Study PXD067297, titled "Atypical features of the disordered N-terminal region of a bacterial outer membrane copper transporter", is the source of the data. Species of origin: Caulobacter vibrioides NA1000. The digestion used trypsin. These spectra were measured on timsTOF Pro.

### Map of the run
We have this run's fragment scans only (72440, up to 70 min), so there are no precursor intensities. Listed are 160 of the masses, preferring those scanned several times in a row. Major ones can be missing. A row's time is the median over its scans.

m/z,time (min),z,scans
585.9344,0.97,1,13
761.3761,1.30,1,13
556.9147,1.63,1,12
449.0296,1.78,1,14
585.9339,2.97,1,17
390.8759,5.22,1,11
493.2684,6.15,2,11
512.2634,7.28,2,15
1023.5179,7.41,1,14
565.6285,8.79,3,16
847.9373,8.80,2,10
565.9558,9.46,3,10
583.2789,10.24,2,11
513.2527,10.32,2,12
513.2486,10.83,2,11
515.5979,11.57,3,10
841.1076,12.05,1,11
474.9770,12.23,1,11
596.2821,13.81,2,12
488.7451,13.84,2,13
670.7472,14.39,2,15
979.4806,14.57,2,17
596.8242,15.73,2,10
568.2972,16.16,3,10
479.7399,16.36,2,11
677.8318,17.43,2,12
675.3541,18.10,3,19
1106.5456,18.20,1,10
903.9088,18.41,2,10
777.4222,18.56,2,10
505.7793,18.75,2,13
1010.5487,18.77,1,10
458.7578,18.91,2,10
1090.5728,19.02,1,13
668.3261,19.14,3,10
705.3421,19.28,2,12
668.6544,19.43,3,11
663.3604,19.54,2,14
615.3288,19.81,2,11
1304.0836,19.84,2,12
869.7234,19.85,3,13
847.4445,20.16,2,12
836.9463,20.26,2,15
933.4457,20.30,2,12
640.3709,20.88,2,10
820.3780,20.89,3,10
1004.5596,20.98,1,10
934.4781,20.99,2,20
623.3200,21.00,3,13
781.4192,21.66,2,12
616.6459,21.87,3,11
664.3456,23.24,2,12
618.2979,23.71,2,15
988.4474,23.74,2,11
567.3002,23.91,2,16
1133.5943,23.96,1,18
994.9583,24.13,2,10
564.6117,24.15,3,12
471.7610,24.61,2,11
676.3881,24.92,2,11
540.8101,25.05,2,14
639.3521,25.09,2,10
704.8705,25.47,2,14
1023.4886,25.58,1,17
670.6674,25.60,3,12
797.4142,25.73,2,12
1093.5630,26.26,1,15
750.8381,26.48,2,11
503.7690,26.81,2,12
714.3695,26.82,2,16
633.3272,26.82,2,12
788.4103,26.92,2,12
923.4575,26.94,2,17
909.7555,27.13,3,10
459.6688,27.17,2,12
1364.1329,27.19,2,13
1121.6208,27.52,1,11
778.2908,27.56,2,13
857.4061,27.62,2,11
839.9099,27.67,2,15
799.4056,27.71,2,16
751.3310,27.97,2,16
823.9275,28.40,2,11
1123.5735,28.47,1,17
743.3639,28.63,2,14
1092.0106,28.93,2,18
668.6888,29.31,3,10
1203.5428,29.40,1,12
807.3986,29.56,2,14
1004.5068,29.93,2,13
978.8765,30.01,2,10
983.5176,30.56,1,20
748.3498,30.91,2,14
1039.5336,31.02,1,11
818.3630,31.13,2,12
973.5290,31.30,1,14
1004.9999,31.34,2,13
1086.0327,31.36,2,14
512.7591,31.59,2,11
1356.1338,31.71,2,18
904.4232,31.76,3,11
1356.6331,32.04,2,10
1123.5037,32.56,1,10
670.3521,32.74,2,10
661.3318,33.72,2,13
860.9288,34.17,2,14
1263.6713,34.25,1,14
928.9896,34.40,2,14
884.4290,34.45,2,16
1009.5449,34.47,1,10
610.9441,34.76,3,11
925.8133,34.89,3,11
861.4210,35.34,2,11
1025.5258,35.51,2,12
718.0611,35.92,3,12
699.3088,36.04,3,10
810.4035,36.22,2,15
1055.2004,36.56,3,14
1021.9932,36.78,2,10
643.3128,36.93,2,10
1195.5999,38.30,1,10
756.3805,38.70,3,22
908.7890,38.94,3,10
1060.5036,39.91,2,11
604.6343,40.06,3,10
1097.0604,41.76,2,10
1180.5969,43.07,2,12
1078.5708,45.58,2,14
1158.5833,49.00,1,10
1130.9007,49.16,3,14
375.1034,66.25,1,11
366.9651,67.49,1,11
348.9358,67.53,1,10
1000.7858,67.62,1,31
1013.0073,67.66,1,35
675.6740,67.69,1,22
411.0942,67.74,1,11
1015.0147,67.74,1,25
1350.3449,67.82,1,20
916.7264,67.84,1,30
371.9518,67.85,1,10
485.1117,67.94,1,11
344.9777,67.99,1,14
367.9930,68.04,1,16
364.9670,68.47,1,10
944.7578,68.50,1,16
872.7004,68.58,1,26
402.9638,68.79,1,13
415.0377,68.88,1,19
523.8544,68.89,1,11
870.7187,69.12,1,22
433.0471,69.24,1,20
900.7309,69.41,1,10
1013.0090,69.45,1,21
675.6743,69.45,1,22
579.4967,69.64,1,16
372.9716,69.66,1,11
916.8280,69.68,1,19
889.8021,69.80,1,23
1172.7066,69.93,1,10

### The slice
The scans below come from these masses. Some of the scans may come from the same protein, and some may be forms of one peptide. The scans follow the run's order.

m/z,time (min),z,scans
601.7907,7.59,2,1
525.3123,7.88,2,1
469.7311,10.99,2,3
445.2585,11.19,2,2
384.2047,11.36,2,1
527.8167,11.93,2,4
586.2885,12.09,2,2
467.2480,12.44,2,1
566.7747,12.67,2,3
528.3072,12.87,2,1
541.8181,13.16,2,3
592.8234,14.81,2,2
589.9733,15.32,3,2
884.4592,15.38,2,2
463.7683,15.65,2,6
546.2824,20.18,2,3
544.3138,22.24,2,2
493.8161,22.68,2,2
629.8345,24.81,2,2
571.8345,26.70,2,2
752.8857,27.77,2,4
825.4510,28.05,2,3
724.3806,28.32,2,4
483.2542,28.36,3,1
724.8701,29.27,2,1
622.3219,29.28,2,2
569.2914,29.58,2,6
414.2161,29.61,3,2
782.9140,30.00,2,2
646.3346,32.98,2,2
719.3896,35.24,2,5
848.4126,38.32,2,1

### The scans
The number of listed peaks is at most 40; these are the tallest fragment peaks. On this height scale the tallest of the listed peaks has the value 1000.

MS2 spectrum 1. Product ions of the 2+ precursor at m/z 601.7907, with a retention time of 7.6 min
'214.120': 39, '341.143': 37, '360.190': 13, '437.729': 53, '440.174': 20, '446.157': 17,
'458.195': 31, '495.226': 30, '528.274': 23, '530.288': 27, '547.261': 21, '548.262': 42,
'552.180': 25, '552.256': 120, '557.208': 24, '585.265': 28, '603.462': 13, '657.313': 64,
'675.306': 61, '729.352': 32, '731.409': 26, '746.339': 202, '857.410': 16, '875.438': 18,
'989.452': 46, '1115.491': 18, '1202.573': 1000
Leading candidate: VNDKAEADANR (0.99)
Source protein: Tyrosine--tRNA ligase (tyrS, B8GWL9)
Marked peaks: 1202.573 prec, 746.339 y7, 552.256 y10++, 657.313 b6, 675.306 y6, 437.729 y8++, 989.452 y9, 214.120 b2, 458.195 y4-NH3, 528.274 b5, 857.410 y8-NH3

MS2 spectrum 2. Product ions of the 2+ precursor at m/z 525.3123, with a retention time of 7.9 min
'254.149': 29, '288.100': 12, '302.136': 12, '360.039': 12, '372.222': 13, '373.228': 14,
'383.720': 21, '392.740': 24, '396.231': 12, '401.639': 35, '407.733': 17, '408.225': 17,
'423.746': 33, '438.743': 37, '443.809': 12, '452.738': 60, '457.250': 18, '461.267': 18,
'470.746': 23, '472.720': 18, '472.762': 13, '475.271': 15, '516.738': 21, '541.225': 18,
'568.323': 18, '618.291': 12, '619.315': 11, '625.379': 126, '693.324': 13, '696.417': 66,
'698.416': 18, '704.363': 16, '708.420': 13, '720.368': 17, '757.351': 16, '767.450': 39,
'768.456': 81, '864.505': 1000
Leading candidate: GKPAAPRPGAK (0.99)
Source protein: Pseudouridine synthase (CCNA_00230, A0A0H3C6A3)
Marked peaks: 864.505 y9, 625.379 y6, 696.417 y7, 767.450 y8, 407.733 b9-H2O++, 408.225 b5-NH3, 372.222 y4

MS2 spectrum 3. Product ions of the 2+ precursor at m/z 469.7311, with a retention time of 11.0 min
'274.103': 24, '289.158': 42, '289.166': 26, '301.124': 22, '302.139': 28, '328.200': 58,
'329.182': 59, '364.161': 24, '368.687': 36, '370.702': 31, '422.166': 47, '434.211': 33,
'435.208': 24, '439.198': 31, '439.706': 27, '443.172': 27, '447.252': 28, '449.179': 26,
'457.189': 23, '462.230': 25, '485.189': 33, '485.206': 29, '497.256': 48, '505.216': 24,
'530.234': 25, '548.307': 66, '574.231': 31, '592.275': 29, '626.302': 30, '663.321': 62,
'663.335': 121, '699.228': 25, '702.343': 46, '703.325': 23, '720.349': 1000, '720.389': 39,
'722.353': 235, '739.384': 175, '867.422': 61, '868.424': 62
Leading candidate: AFGDTTQAK (0.99)
Source protein: Pseudouridine synthase (CCNA_00230, A0A0H3C6A3)
Marked peaks: 720.349 y7, 663.335 y6, 548.307 y5, 868.424 y8 isotope, 867.422 y8, 329.182 y3-NH3, 328.200 y3-H2O, 702.343 y7-H2O, 434.211 y8++, 447.252 y4, 274.103 int. GDT, 703.325 y7-NH3

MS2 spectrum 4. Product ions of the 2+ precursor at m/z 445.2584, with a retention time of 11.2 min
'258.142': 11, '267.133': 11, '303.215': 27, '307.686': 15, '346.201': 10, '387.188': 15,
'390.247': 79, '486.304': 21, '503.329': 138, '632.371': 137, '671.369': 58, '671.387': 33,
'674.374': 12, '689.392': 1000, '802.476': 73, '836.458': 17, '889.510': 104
Leading candidate: SLGEISKR (0.99)
Source protein: Stalk-specific protein X (stpX, A0A0H3C927)
Marked peaks: 689.392 y6, 503.329 y4, 632.371 y5, 889.510 prec, 390.247 y3, 802.476 y7, 671.387 y6-H2O, 303.215 y2, 486.304 y4-NH3, 387.188 b4, 307.686 y5-H2O++, 258.142 b3

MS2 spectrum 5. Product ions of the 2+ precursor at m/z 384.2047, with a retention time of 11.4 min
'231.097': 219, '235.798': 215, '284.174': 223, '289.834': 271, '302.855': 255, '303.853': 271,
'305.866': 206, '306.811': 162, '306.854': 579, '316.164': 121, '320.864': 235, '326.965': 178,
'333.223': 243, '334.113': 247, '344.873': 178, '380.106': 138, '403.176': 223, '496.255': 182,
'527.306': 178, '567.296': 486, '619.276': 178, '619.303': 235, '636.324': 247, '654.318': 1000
Leading candidate: ISAYGTR (0.95)
Source protein: TonB accessory protein exbB (exbB, A0A0H3CAE9)
Marked peaks: 654.318 y6, 567.296 y5, 496.255 y4, 316.164 y3-NH3

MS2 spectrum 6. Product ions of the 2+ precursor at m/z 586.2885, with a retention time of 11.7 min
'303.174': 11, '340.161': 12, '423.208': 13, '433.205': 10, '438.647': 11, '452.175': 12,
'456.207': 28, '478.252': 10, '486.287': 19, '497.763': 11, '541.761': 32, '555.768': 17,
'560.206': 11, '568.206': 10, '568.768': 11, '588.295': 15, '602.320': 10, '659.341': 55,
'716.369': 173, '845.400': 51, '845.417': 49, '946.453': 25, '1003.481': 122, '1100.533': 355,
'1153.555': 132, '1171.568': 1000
Leading candidate: APGTEGGGELQR (0.99)
Source protein: Pseudouridine synthase (CCNA_00230, A0A0H3C6A3)
Marked peaks: 1171.568 prec, 1100.533 y11, 716.369 y7, 1003.481 y10, 659.341 y6, 845.417 y8, 541.761 y11-H2O++, 456.207 b5, 946.453 y9, 423.208 y8++, 303.174 y2, 602.320 y5

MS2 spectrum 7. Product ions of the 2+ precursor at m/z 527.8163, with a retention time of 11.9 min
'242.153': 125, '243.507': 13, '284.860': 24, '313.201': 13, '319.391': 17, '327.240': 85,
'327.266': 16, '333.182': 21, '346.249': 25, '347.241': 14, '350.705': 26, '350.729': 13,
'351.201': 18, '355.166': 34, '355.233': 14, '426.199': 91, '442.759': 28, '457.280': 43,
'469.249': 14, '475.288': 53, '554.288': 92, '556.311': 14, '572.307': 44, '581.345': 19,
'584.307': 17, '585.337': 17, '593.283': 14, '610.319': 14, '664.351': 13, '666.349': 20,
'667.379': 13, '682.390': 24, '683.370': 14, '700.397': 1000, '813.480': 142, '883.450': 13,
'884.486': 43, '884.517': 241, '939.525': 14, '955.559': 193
Leading candidate: VAALPQEAKK (0.99)
Source protein: Stalk-specific protein X (stpX, A0A0H3C927)
Marked peaks: 700.397 y6, 884.517 y8, 955.559 y9, 813.480 y7, 242.153 b3, 426.199 int. PQEA, 327.240 a4, 475.288 y4, 457.280 y4-H2O, 442.759 y8++, 350.705 y6++, 346.249 y3, 682.390 y6-H2O, 585.337 y5-H2O, 683.370 y6-NH3, 355.233 b4

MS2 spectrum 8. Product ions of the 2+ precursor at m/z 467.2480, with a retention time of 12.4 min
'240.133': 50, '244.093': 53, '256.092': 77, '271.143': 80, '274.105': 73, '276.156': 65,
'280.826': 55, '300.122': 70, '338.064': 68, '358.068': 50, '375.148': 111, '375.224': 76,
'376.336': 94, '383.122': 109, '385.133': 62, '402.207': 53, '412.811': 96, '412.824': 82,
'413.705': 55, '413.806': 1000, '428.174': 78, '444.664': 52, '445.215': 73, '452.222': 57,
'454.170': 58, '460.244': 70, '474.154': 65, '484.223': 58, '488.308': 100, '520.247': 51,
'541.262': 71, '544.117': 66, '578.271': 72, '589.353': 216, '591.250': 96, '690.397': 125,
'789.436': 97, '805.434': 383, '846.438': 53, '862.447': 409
Leading candidate: AGDTTIVEK (0.99)
Source protein: M50-like Site-2 protease (CCNA_03492, A0A0H3CBQ8)
Marked peaks: 862.447 y8, 805.434 y7, 589.353 y5, 690.397 y6, 375.148 int. GDTT, 488.308 y4, 428.174 b5-H2O, 256.092 int. GDT-H2O, 375.224 y3, 274.105 int. GDT, 541.262 b6-H2O, 276.156 y2, 244.093 b3

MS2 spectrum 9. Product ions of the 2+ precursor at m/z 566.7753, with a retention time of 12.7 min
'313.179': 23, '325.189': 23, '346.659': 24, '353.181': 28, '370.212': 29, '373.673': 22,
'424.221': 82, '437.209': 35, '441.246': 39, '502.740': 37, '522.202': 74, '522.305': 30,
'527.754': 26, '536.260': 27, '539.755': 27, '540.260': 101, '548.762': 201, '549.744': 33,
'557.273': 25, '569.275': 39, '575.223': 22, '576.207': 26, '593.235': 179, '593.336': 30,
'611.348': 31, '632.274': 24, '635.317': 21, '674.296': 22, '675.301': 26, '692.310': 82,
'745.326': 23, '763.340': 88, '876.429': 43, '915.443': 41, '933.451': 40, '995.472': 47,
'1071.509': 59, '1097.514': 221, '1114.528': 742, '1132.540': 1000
Leading candidate: QAGLAVAGEHR plus an aluminium ion in place of three protons (+23.958 Da), site not determined (0.90)
Source protein: TonB accessory protein exbB (exbB, A0A0H3CAE9)
Marked peaks: 1132.540 prec, 593.235 y5, 763.340 y7, 424.221 b5-NH3, 692.310 y6, 522.202 y4, 876.429 y8, 915.443 y9-H2O, 933.451 y9, 441.246 b5, 502.740 y10++, 611.348 b7, 522.305 b6-H2O, 593.336 b7-H2O, 370.212 b4, 353.181 b4-NH3, 576.207 y5-NH3, 346.659 y6++, 745.326 y7-H2O, 674.296 y6-H2O, 575.223 y5-H2O

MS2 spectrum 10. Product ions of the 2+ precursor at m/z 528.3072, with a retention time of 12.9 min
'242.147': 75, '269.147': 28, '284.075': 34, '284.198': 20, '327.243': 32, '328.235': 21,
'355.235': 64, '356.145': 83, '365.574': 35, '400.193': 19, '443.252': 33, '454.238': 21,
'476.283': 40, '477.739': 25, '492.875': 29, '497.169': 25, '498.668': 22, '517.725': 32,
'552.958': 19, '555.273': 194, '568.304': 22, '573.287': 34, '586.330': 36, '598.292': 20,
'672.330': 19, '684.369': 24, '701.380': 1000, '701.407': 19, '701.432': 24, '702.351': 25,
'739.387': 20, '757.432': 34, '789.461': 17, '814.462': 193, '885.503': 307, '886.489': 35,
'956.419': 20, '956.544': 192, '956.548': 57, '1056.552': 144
Relative to scan 7, the neutral mass is about 0.98 Da heavier. Recurring here: scan 7's b3 and b4. Moved by the same mass, divided by the ion's charge: that scan's y6 to 701.380, y7 to 814.462, y8 to 885.503, y8++ to 443.252, y9 to 956.544.
Leading candidate: VAALPQ[Deamidated]EAKK (0.65)
Source protein: Stalk-specific protein X (stpX, A0A0H3C927), if the peptide is right
Marked peaks: 701.380 y6, 885.503 y8, 555.273 int. PQ[Deamidated]EAK, 814.462 y7, 956.544 y9, 356.145 int. PQ[Deamidated]E, 242.147 b3, 355.235 b4, 586.330 y5-H2O, 443.252 y8++, 684.369 y6-NH3, 328.235 y3-H2O

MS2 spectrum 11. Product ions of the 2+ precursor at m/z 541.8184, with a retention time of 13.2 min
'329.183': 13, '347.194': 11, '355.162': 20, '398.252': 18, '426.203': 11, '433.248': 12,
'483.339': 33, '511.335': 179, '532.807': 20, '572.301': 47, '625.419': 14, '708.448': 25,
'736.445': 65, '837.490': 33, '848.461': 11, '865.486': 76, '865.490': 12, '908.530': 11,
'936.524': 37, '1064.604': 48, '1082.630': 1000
Leading candidate: RVAALPQEAK (0.99)
Source protein: Stalk-specific protein X (stpX, A0A0H3C927)
Marked peaks: 1082.630 prec, 511.335 b5, 736.445 b7, 572.301 y5, 936.524 b9, 837.490 a8, 483.339 a5, 708.448 a7, 532.807 prec-H2O++, 355.162 int. PQE, 398.252 b4, 329.183 y3-H2O, 865.490 b8, 433.248 b8++, 908.530 y9-H2O, 347.194 y3, 848.461 b8-NH3

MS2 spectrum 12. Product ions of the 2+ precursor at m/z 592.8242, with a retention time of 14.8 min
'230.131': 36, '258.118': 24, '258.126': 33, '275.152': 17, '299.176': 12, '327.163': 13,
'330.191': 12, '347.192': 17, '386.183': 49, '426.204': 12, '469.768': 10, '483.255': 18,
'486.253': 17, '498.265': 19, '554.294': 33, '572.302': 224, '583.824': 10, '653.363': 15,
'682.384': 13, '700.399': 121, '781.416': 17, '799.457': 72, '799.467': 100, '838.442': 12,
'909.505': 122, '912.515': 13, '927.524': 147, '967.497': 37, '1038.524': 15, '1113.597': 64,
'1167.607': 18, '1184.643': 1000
Leading candidate: AWQVKPGAEAK (0.99)
Source protein: Stalk-specific protein X (stpX, A0A0H3C927)
Marked peaks: 1184.643 prec, 572.302 y6, 927.524 y9, 909.505 y9-H2O, 700.399 y7, 799.467 y8, 1113.597 y10, 386.183 b3, 967.497 b9, 230.131 a2, 258.126 b2, 554.294 y6-H2O, 347.192 y3, 1038.524 b10, 682.384 y7-H2O, 838.442 b8, 583.824 prec-H2O++

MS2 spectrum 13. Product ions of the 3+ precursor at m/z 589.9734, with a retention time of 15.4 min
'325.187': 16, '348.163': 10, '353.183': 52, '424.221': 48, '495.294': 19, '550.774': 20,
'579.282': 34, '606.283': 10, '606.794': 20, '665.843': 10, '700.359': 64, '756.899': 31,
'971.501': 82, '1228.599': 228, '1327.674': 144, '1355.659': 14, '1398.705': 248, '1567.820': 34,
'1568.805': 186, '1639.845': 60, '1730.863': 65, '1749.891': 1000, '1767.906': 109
Against scan 9, this peptide measures about 635.36 Da heavier. Moved by the same mass: scan 9's y5 to 1228.599 (y11 here), y6 to 1327.674 (y12 here), y7 to 1398.705 (y13 here), y9 to 1568.805 (y15 here).
Leading candidate: QAGLAVAGEHRDSTLSR (0.99)
Source protein: TonB accessory protein exbB (exbB, A0A0H3CAE9)
Marked peaks: 1398.705 y13, 1228.599 y11, 1568.805 y15, 1327.674 y12, 1767.906 prec, 971.501 y8, 1639.845 y16, 353.183 b4-NH3, 424.221 b5-NH3, 579.282 y10++, 550.774 y9++, 606.283 y11-NH3++

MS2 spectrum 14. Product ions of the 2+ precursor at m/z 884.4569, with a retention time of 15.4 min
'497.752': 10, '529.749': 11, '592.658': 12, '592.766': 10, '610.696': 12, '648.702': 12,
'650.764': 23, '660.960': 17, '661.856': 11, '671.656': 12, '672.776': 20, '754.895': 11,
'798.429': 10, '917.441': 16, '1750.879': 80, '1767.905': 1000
Leading candidate: QAGLAVAGEHRDSTLSR (0.60)
Source protein: TonB accessory protein exbB (exbB, A0A0H3CAE9), if the peptide is right
Marked peaks: 1767.905 prec, 917.441 b10-NH3

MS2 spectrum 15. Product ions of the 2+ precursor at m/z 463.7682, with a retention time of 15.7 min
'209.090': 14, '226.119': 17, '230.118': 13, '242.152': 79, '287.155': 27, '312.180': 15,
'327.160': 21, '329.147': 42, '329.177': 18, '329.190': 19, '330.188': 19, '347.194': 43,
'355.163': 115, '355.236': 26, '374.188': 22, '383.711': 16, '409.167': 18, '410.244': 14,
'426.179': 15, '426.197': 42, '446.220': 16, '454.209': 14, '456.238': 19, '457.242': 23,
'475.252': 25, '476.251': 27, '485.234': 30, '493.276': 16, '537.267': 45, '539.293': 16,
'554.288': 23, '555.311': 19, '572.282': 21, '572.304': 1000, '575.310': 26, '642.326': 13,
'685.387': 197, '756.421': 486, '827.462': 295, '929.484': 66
Against scan 7, this peptide measures about 128.10 Da lighter. The peaks in common include that scan's b3 and b4. Shifted by that mass: that scan's y4 to 347.194 (y3 here), y6 to 572.304 (y5 here), y7 to 685.387 (y6 here), y8 to 756.421 (y7 here), y9 to 827.462 (y8 here).
Leading candidate: VAALPQEAK (0.99)
Source protein: Stalk-specific protein X (stpX, A0A0H3C927)
Marked peaks: 572.304 y5, 756.421 y7, 827.462 y8, 685.387 y6, 355.163 int. PQE, 242.152 b3, 347.194 y3, 426.197 int. PQEA, 329.147 int. QEA, 355.236 b4, 475.252 y4, 554.288 y5-H2O, 457.242 y4-H2O, 329.177 y3-H2O, 226.119 int. PQ

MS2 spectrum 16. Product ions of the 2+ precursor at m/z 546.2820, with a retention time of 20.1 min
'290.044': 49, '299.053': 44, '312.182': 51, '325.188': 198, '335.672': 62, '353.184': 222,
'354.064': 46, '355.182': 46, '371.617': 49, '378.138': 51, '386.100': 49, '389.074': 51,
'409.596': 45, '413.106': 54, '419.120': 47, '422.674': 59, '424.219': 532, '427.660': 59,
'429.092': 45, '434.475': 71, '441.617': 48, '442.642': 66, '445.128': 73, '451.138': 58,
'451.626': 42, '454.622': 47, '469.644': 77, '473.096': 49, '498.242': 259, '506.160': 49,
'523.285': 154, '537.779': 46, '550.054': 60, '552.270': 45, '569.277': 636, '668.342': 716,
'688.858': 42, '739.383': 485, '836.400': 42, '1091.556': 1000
Leading candidate: [Gln->pyro-Glu]-QAGLAVAGEHR (0.99)
Source protein: TonB accessory protein exbB (exbB, A0A0H3CAE9)
Marked peaks: 1091.556 prec, 668.342 y6, 569.277 y5, 424.219 b5, 739.383 y7, 498.242 y4, 353.184 b4, 325.188 a4, 523.285 b6, 312.182 y2, 537.779 prec-NH3++

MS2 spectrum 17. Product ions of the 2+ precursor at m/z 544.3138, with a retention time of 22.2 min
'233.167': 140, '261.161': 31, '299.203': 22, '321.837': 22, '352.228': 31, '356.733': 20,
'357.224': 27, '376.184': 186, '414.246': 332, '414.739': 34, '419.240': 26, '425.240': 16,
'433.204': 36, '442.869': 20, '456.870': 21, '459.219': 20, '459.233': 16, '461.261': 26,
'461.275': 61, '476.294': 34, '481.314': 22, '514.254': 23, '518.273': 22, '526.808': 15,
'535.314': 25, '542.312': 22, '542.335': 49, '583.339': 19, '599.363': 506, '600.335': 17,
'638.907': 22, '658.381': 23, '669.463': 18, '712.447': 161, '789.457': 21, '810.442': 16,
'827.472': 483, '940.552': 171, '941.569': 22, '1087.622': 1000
Leading candidate: FIDIGKPAAR (0.99)
Source protein: Pseudouridine synthase (CCNA_00230, A0A0H3C6A3)
Marked peaks: 1087.622 prec, 599.363 y6, 827.472 y8, 414.246 y4, 376.184 b3, 940.552 y9, 712.447 y7, 233.167 a2, 542.335 y5, 261.161 b2, 535.314 prec-H2O++, 356.733 y7++, 810.442 y8-NH3

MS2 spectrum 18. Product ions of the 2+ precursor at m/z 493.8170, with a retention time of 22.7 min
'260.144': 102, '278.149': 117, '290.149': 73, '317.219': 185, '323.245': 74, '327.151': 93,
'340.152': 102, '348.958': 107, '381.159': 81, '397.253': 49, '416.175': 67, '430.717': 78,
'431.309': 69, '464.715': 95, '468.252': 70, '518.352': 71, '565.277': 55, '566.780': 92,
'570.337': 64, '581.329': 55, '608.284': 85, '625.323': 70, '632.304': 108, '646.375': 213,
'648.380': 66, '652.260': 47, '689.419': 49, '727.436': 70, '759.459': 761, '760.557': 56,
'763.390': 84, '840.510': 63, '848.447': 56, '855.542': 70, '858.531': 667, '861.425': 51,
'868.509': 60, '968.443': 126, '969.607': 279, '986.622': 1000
Leading candidate: KVLESIGLK (0.99)
Source protein: Pseudouridine synthase (CCNA_00230, A0A0H3C6A3)
Marked peaks: 986.622 prec, 759.459 y7, 858.531 y8, 646.375 y6, 317.219 y3, 323.245 b3-H2O, 727.436 b7, 840.510 b8

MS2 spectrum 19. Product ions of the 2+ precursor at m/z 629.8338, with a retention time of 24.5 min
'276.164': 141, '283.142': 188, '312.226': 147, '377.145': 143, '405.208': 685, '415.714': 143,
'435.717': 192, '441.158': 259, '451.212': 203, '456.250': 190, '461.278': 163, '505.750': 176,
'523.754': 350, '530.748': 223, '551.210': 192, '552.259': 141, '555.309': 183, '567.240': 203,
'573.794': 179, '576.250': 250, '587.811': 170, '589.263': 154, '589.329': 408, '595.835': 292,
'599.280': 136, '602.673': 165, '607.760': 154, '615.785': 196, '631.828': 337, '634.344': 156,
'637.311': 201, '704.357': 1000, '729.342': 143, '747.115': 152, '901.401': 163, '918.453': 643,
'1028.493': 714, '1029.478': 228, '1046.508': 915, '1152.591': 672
Leading candidate: LVQDVDAIETR (0.99)
Source protein: ABC transporter, ATP-binding protein cydC (cydC, A0A0H3C4M4)
Marked peaks: 704.357 y6, 1046.508 y9, 1028.493 y9-H2O, 405.208 y3, 918.453 y8, 589.329 y5, 523.754 y9++, 1029.478 y9-NH3, 451.212 y8-NH3++, 456.250 b4, 555.309 b5, 276.164 y2

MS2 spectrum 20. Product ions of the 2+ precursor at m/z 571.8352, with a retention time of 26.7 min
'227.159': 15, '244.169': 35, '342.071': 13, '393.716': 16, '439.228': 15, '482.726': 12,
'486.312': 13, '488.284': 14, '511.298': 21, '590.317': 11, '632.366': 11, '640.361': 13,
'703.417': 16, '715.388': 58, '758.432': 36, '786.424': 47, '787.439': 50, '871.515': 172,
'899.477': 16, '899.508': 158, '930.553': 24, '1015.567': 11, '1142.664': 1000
Leading candidate: GRPTVFGALPK (0.90)
Source protein: Pseudouridine synthase (CCNA_00230, A0A0H3C6A3)
Marked peaks: 1142.664 prec, 871.515 a9, 899.508 b9, 715.388 b7, 786.424 b8, 758.432 a8, 511.298 b5, 393.716 b8++, 640.361 b6-H2O

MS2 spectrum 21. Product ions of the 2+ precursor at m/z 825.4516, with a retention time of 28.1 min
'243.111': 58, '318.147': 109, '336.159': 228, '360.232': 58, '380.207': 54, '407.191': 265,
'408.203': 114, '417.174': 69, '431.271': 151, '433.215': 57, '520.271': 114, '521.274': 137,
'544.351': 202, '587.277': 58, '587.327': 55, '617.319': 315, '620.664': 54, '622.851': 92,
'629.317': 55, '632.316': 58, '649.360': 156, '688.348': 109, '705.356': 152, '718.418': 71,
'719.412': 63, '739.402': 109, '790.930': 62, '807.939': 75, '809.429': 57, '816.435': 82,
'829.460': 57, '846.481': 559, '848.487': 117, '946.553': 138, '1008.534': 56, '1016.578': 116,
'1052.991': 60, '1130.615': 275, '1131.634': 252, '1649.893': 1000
Leading candidate: ATYAINAVQSSLAK[Carbamidomethyl]R (0.75)
Source protein: TonB accessory protein exbB (exbB, A0A0H3CAE9), if the peptide is right
Marked peaks: 1649.893 prec, 846.481 y7, 1130.615 y10, 407.191 b4, 336.159 b3, 544.351 y4, 649.360 y12-NH3++, 705.356 b7, 431.271 y3, 1016.578 y9, 520.271 b5, 318.147 b3-H2O, 739.402 y13++, 816.435 prec-H2O++, 718.418 y6, 360.232 y2, 829.460 y7-NH3

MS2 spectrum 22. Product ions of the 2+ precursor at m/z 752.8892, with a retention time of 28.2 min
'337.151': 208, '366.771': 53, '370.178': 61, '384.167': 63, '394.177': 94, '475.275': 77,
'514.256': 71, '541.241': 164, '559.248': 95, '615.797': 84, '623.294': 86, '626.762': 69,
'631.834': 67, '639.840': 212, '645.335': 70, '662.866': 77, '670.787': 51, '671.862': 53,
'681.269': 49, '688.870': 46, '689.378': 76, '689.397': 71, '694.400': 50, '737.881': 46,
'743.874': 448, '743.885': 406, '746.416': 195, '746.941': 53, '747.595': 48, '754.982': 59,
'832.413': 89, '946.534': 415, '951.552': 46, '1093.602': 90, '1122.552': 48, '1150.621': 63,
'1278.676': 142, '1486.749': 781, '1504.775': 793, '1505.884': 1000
Leading candidate: EPQGFSLGEISK[Carbamidomethyl]R (0.70)
Source protein: Stalk-specific protein X (stpX, A0A0H3C927), if the peptide is right
Marked peaks: 1504.775 prec, 946.534 y8, 743.885 prec-H2O++, 639.840 y11++, 337.151 b3-H2O, 746.416 y6, 541.241 b5-H2O, 1278.676 y11, 559.248 b5, 394.177 b4-H2O, 1093.602 y9, 689.397 y5, 1150.621 y10

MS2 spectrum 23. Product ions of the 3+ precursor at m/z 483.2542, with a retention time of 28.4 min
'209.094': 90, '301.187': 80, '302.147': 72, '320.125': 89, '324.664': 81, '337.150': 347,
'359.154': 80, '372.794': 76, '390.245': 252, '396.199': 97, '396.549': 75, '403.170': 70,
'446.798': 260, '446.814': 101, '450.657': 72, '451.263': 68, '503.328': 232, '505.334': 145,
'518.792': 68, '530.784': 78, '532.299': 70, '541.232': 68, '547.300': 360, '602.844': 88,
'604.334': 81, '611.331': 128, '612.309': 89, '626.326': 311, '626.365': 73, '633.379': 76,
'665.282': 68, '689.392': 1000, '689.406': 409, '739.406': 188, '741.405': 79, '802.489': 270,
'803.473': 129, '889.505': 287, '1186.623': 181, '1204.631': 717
Compared with scan 4, this peptide measures about 558.24 Da heavier. Recurring here: scan 4's y3, y4 and y6.
Leading candidate: EPQGFSLGEISKR (0.99)
Source protein: Stalk-specific protein X (stpX, A0A0H3C927)
Marked peaks: 689.392 y6, 1204.631 y11-NH3, 547.300 y10++, 337.150 b3-H2O, 889.505 y8, 390.245 y3, 503.328 y4, 611.331 y11++, 209.094 b2-H2O, 518.792 y9++, 541.232 b5-H2O

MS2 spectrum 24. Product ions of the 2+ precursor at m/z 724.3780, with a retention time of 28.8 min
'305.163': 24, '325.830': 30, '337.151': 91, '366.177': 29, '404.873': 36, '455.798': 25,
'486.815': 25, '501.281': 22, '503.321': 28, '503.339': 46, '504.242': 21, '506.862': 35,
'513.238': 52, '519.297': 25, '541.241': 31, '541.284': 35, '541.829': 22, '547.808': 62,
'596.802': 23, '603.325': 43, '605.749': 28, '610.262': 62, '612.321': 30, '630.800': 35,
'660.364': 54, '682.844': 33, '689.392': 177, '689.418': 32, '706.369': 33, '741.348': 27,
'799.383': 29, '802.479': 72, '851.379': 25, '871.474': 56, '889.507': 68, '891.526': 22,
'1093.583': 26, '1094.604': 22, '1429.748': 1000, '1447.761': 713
Same neutral mass as scan 23, at another charge and at about the same time. Shared peaks include that scan's y4, y6 and y8.
Leading candidate: EPQGFSLGEISKR (0.90)
Source protein: Stalk-specific protein X (stpX, A0A0H3C927)
Marked peaks: 689.392 y6, 337.151 b3-H2O, 802.479 y7, 889.507 y8, 541.241 b5-H2O, 503.321 y4, 741.348 b7-H2O, 1093.583 y10

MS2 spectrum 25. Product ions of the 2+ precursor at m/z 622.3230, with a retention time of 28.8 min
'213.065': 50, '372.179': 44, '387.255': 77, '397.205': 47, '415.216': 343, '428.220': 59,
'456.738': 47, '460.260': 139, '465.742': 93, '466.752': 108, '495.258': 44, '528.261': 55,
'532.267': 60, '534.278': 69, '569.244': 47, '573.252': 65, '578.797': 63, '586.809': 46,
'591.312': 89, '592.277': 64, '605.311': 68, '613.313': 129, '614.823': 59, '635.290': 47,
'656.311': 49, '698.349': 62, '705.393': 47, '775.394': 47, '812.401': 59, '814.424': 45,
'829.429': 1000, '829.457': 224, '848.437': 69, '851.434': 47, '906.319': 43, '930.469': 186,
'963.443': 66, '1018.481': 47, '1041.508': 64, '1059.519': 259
Leading candidate: ALETPSNAWVR (0.99)
Source protein: Pseudouridine synthase (CCNA_00230, A0A0H3C6A3)
Marked peaks: 829.429 y7, 415.216 b4, 1059.519 y9, 930.469 y8, 460.260 y3, 613.313 prec-H2O++, 465.742 y8++, 1041.508 y9-H2O, 812.401 y7-NH3, 397.205 b4-H2O, 456.738 y8-H2O++, 586.809 y10++

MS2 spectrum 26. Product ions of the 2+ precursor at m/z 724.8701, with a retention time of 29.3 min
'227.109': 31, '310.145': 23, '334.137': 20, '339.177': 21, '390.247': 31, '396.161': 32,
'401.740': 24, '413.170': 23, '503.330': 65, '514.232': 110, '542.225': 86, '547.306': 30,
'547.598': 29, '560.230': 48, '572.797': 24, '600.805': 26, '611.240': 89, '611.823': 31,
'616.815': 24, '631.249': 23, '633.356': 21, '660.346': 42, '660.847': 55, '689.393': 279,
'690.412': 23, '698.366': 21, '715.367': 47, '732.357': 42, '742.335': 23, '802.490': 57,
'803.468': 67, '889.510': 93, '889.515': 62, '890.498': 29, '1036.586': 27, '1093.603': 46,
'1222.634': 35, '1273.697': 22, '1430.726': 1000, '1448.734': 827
Relative to scan 24, this peptide measures about 0.98 Da heavier. The peaks in common include scan 24's y4, y6, y7, y8 and y10.
Leading candidate: EPQ[Deamidated]GFSLGEISKR (0.99)
Source protein: Stalk-specific protein X (stpX, A0A0H3C927)
Marked peaks: 1448.734 prec, 689.393 y6, 889.510 y8, 542.225 b5-H2O, 503.330 y4, 802.490 y7, 660.847 y12++ isotope, 560.230 b5, 1093.603 y10, 660.346 y12++, 1222.634 y11, 390.247 y3, 611.823 y11++, 547.306 y10++, 1036.586 y9, 401.740 y7++, 413.170 b4, 742.335 b7-H2O

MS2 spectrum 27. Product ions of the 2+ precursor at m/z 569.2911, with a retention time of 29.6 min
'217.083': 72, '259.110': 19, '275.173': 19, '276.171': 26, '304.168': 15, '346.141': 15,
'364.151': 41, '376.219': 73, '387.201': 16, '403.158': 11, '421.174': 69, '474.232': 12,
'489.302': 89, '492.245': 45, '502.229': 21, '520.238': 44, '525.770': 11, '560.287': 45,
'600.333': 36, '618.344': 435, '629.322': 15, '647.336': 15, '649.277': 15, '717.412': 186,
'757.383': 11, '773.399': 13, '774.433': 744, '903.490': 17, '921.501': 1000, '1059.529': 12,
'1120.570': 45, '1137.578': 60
Leading candidate: SEFGVELTGAK (0.99)
Source protein: Stalk-specific protein X (stpX, A0A0H3C927)
Marked peaks: 921.501 y9, 774.433 y8, 618.344 y6, 717.412 y7, 489.302 y5, 376.219 y4, 217.083 b2, 421.174 b4, 1137.578 prec, 492.245 a5, 560.287 prec-H2O++, 520.238 b5, 364.151 b3, 600.333 y6-H2O, 502.229 b5-H2O, 275.173 y3, 903.490 y9-H2O, 304.168 int. FGV, 649.277 b6, 346.141 b3-H2O, 525.770 y10++, 403.158 b4-H2O

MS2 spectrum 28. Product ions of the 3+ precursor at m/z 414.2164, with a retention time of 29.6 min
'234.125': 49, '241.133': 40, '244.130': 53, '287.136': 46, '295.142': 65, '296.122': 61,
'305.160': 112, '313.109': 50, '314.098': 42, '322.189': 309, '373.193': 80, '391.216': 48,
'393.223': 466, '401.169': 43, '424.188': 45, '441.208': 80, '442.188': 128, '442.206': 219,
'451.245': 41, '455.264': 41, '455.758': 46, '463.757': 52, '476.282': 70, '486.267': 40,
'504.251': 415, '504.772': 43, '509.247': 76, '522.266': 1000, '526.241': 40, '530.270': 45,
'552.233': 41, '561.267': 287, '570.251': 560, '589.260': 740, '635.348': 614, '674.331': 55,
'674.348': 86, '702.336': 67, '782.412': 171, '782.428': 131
Leading candidate: QSDKFLEAFR (0.99)
Source protein: TonB accessory protein exbB (exbB, A0A0H3CAE9)
Marked peaks: 522.266 y4, 589.260 b5-NH3, 635.348 y5, 393.223 y3, 504.251 y4-H2O, 322.189 y2, 782.412 y6, 442.188 b4-NH3, 305.160 y2-NH3, 441.208 b4-H2O, 702.336 b6-NH3, 244.130 int. DK, 313.109 b3-H2O, 455.758 y7++, 314.098 b3-NH3

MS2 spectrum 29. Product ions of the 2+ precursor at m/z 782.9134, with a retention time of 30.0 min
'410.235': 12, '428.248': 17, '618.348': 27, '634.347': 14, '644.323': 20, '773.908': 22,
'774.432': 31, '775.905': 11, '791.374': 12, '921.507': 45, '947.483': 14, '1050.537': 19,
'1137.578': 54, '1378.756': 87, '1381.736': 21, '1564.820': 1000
Against scan 27, the neutral mass is about 427.24 Da heavier. Shared peaks include scan 27's y6, y8 and y9. Moved by the same mass: scan 27's b2 to 644.323 (b6 here), b5 to 947.483 (b9 here).
Leading candidate: GELKSEFGVELTGAK (0.90)
Source protein: Stalk-specific protein X (stpX, A0A0H3C927)
Marked peaks: 1564.820 prec, 1378.756 y13, 1137.578 y11, 921.507 y9, 774.432 y8, 618.348 y6, 773.908 prec-H2O++, 644.323 b6, 1050.537 y10, 428.248 b4, 947.483 b9, 410.235 b4-H2O

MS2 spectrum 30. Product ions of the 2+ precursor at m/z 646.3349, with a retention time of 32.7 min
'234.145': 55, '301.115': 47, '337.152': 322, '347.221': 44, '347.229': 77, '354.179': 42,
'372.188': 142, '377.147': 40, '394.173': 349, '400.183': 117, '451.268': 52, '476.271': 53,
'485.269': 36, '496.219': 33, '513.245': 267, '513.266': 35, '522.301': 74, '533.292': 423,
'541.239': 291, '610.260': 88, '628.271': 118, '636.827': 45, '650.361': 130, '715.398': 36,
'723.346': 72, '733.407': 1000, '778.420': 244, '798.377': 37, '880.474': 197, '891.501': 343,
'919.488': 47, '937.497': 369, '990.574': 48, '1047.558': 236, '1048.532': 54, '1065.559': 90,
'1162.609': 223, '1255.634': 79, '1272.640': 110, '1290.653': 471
Against scan 24, the neutral mass is about 156.09 Da lighter. Moved by the same mass: that scan's y4 to 347.229 (y3 here), y8 to 733.407 (y7 here), y10 to 937.497 (y9 here).
Leading candidate: EPQGFSLGEISK (0.90)
Source protein: Stalk-specific protein X (stpX, A0A0H3C927)
Marked peaks: 733.407 y7, 533.292 y5, 937.497 y9, 394.173 b4-H2O, 337.152 b3-H2O, 541.239 b5-H2O, 1162.609 y11, 880.474 y8, 628.271 b6-H2O, 1065.559 y10, 347.229 y3, 234.145 y2, 1048.532 y10-NH3, 476.271 y4, 919.488 y9-H2O, 798.377 b8-H2O, 715.398 y7-H2O

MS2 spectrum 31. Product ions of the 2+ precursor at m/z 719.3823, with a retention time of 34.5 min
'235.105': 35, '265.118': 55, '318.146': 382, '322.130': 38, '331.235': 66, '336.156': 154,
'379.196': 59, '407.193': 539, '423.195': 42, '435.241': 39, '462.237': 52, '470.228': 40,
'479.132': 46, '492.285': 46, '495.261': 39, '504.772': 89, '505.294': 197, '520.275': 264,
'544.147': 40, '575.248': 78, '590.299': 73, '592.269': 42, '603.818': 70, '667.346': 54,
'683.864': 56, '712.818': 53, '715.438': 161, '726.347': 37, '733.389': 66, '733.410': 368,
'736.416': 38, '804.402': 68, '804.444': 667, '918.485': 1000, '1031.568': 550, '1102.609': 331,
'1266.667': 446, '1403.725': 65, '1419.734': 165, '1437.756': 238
Leading candidate: ATYAINAVQ[Deamidated]SSLAK (0.98)
Source protein: TonB accessory protein exbB (exbB, A0A0H3CAE9)
Marked peaks: 918.485 y9, 804.444 y8, 1031.568 y10, 407.193 b4, 318.146 b3-H2O, 733.410 y7, 1102.609 y11, 520.275 b5, 1437.756 prec, 505.294 y5, 336.156 b3, 331.235 y3, 379.196 a4, 683.864 y13++, 265.118 int. TY, 462.237 int. YAIN, 492.285 a5

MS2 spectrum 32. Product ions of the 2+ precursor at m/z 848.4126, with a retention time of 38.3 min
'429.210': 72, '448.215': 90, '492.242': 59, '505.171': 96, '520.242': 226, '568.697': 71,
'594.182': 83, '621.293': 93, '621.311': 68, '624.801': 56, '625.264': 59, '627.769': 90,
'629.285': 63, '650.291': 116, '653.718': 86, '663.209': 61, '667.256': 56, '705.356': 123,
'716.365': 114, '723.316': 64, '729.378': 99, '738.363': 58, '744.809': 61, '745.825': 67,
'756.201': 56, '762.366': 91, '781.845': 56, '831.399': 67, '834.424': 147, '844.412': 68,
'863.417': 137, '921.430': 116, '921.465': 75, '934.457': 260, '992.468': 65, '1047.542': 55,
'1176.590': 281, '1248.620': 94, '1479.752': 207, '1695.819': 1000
Against scan 27, the neutral mass is about 558.24 Da heavier. Shared peaks include that scan's b5. Shifted by that mass: scan 27's y4 to 934.457 (y9 here), y5 to 1047.542 (y10 here), y6 to 1176.590 (y11 here), y9 to 1479.752 (y14 here).
Leading candidate: SEFGVELTGAKEPQGF (0.90)
Source protein: Stalk-specific protein X (stpX, A0A0H3C927)
Marked peaks: 1695.819 prec, 1176.590 y11, 934.457 y9, 520.242 b5, 1479.752 y14, 863.417 b8, 705.356 y6, 1248.620 b12, 762.366 b7, 448.215 y4, 492.242 a5, 624.801 b12++, 1047.542 y10

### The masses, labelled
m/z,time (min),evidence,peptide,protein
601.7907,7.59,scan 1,VNDKAEADANR,tyrS
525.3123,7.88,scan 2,GKPAAPRPGAK,Pseudouridine synthase (A0A0H3C6A3)
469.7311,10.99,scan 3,AFGDTTQAK,Pseudouridine synthase (A0A0H3C6A3)
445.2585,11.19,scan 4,SLGEISKR,stpX
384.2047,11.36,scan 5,ISAYGTR,exbB
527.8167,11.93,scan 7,VAALPQEAKK,stpX
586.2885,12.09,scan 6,APGTEGGGELQR,Pseudouridine synthase (A0A0H3C6A3)
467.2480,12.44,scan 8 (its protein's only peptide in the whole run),AGDTTIVEK,M50-like Site-2 protease (A0A0H3CBQ8) (rests on one peptide)
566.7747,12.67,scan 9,"QAGLAVAGEHR plus an aluminium ion in place of three protons (+23.958 Da), site not determined",exbB
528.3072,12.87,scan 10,VAALPQ[Deamidated]EAKK (uncertain),"stpX, if the peptide is right"
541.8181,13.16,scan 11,RVAALPQEAK,stpX
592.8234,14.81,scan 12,AWQVKPGAEAK,stpX
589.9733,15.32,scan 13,QAGLAVAGEHRDSTLSR,exbB
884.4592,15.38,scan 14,QAGLAVAGEHRDSTLSR (uncertain),"exbB, if the peptide is right"
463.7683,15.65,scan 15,VAALPQEAK,stpX
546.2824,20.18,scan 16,[Gln->pyro-Glu]-QAGLAVAGEHR,exbB
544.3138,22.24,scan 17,FIDIGKPAAR,Pseudouridine synthase (A0A0H3C6A3)
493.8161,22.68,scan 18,KVLESIGLK,Pseudouridine synthase (A0A0H3C6A3)
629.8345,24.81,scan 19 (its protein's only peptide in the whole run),LVQDVDAIETR,cydC (rests on one peptide)
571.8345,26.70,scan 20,GRPTVFGALPK,Pseudouridine synthase (A0A0H3C6A3)
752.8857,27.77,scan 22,EPQGFSLGEISK[Carbamidomethyl]R (uncertain),"stpX, if the peptide is right"
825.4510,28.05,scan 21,ATYAINAVQSSLAK[Carbamidomethyl]R (uncertain),"exbB, if the peptide is right"
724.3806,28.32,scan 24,EPQGFSLGEISKR,stpX
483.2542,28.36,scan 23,EPQGFSLGEISKR,stpX
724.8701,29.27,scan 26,EPQ[Deamidated]GFSLGEISKR,stpX
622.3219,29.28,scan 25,ALETPSNAWVR,Pseudouridine synthase (A0A0H3C6A3)
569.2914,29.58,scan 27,SEFGVELTGAK,stpX
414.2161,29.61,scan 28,QSDKFLEAFR,exbB
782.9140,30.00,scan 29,GELKSEFGVELTGAK,stpX
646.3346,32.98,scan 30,EPQGFSLGEISK,stpX
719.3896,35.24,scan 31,ATYAINAVQ[Deamidated]SSLAK,exbB
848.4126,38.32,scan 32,SEFGVELTGAKEPQGF,stpX

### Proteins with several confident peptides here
- Scans 2, 3, 6, 17, 18, 20 and 25: 7 peptides of Pseudouridine synthase (CCNA_00230, A0A0H3C6A3). These scans cover residues 105-115, 145-155, 161-169, 220-228, 288-299 and 364-384 of its 412 residues.
- Scans 4, 7, 11, 12, 15, 23, 24, 26, 27, 29, 30 and 32: 10 peptides of Stalk-specific protein X (stpX, A0A0H3C927). These scans cover residues 292-340 of its 642 residues. Scans 10 and 22 may belong here too.
- Scans 5, 9, 13, 16, 28 and 31: 5 peptides of TonB accessory protein exbB (exbB, A0A0H3CAE9). These scans cover residues 121-130, 168-198 and 276-282 of its 302 residues. Scans 14 and 21 may belong here too.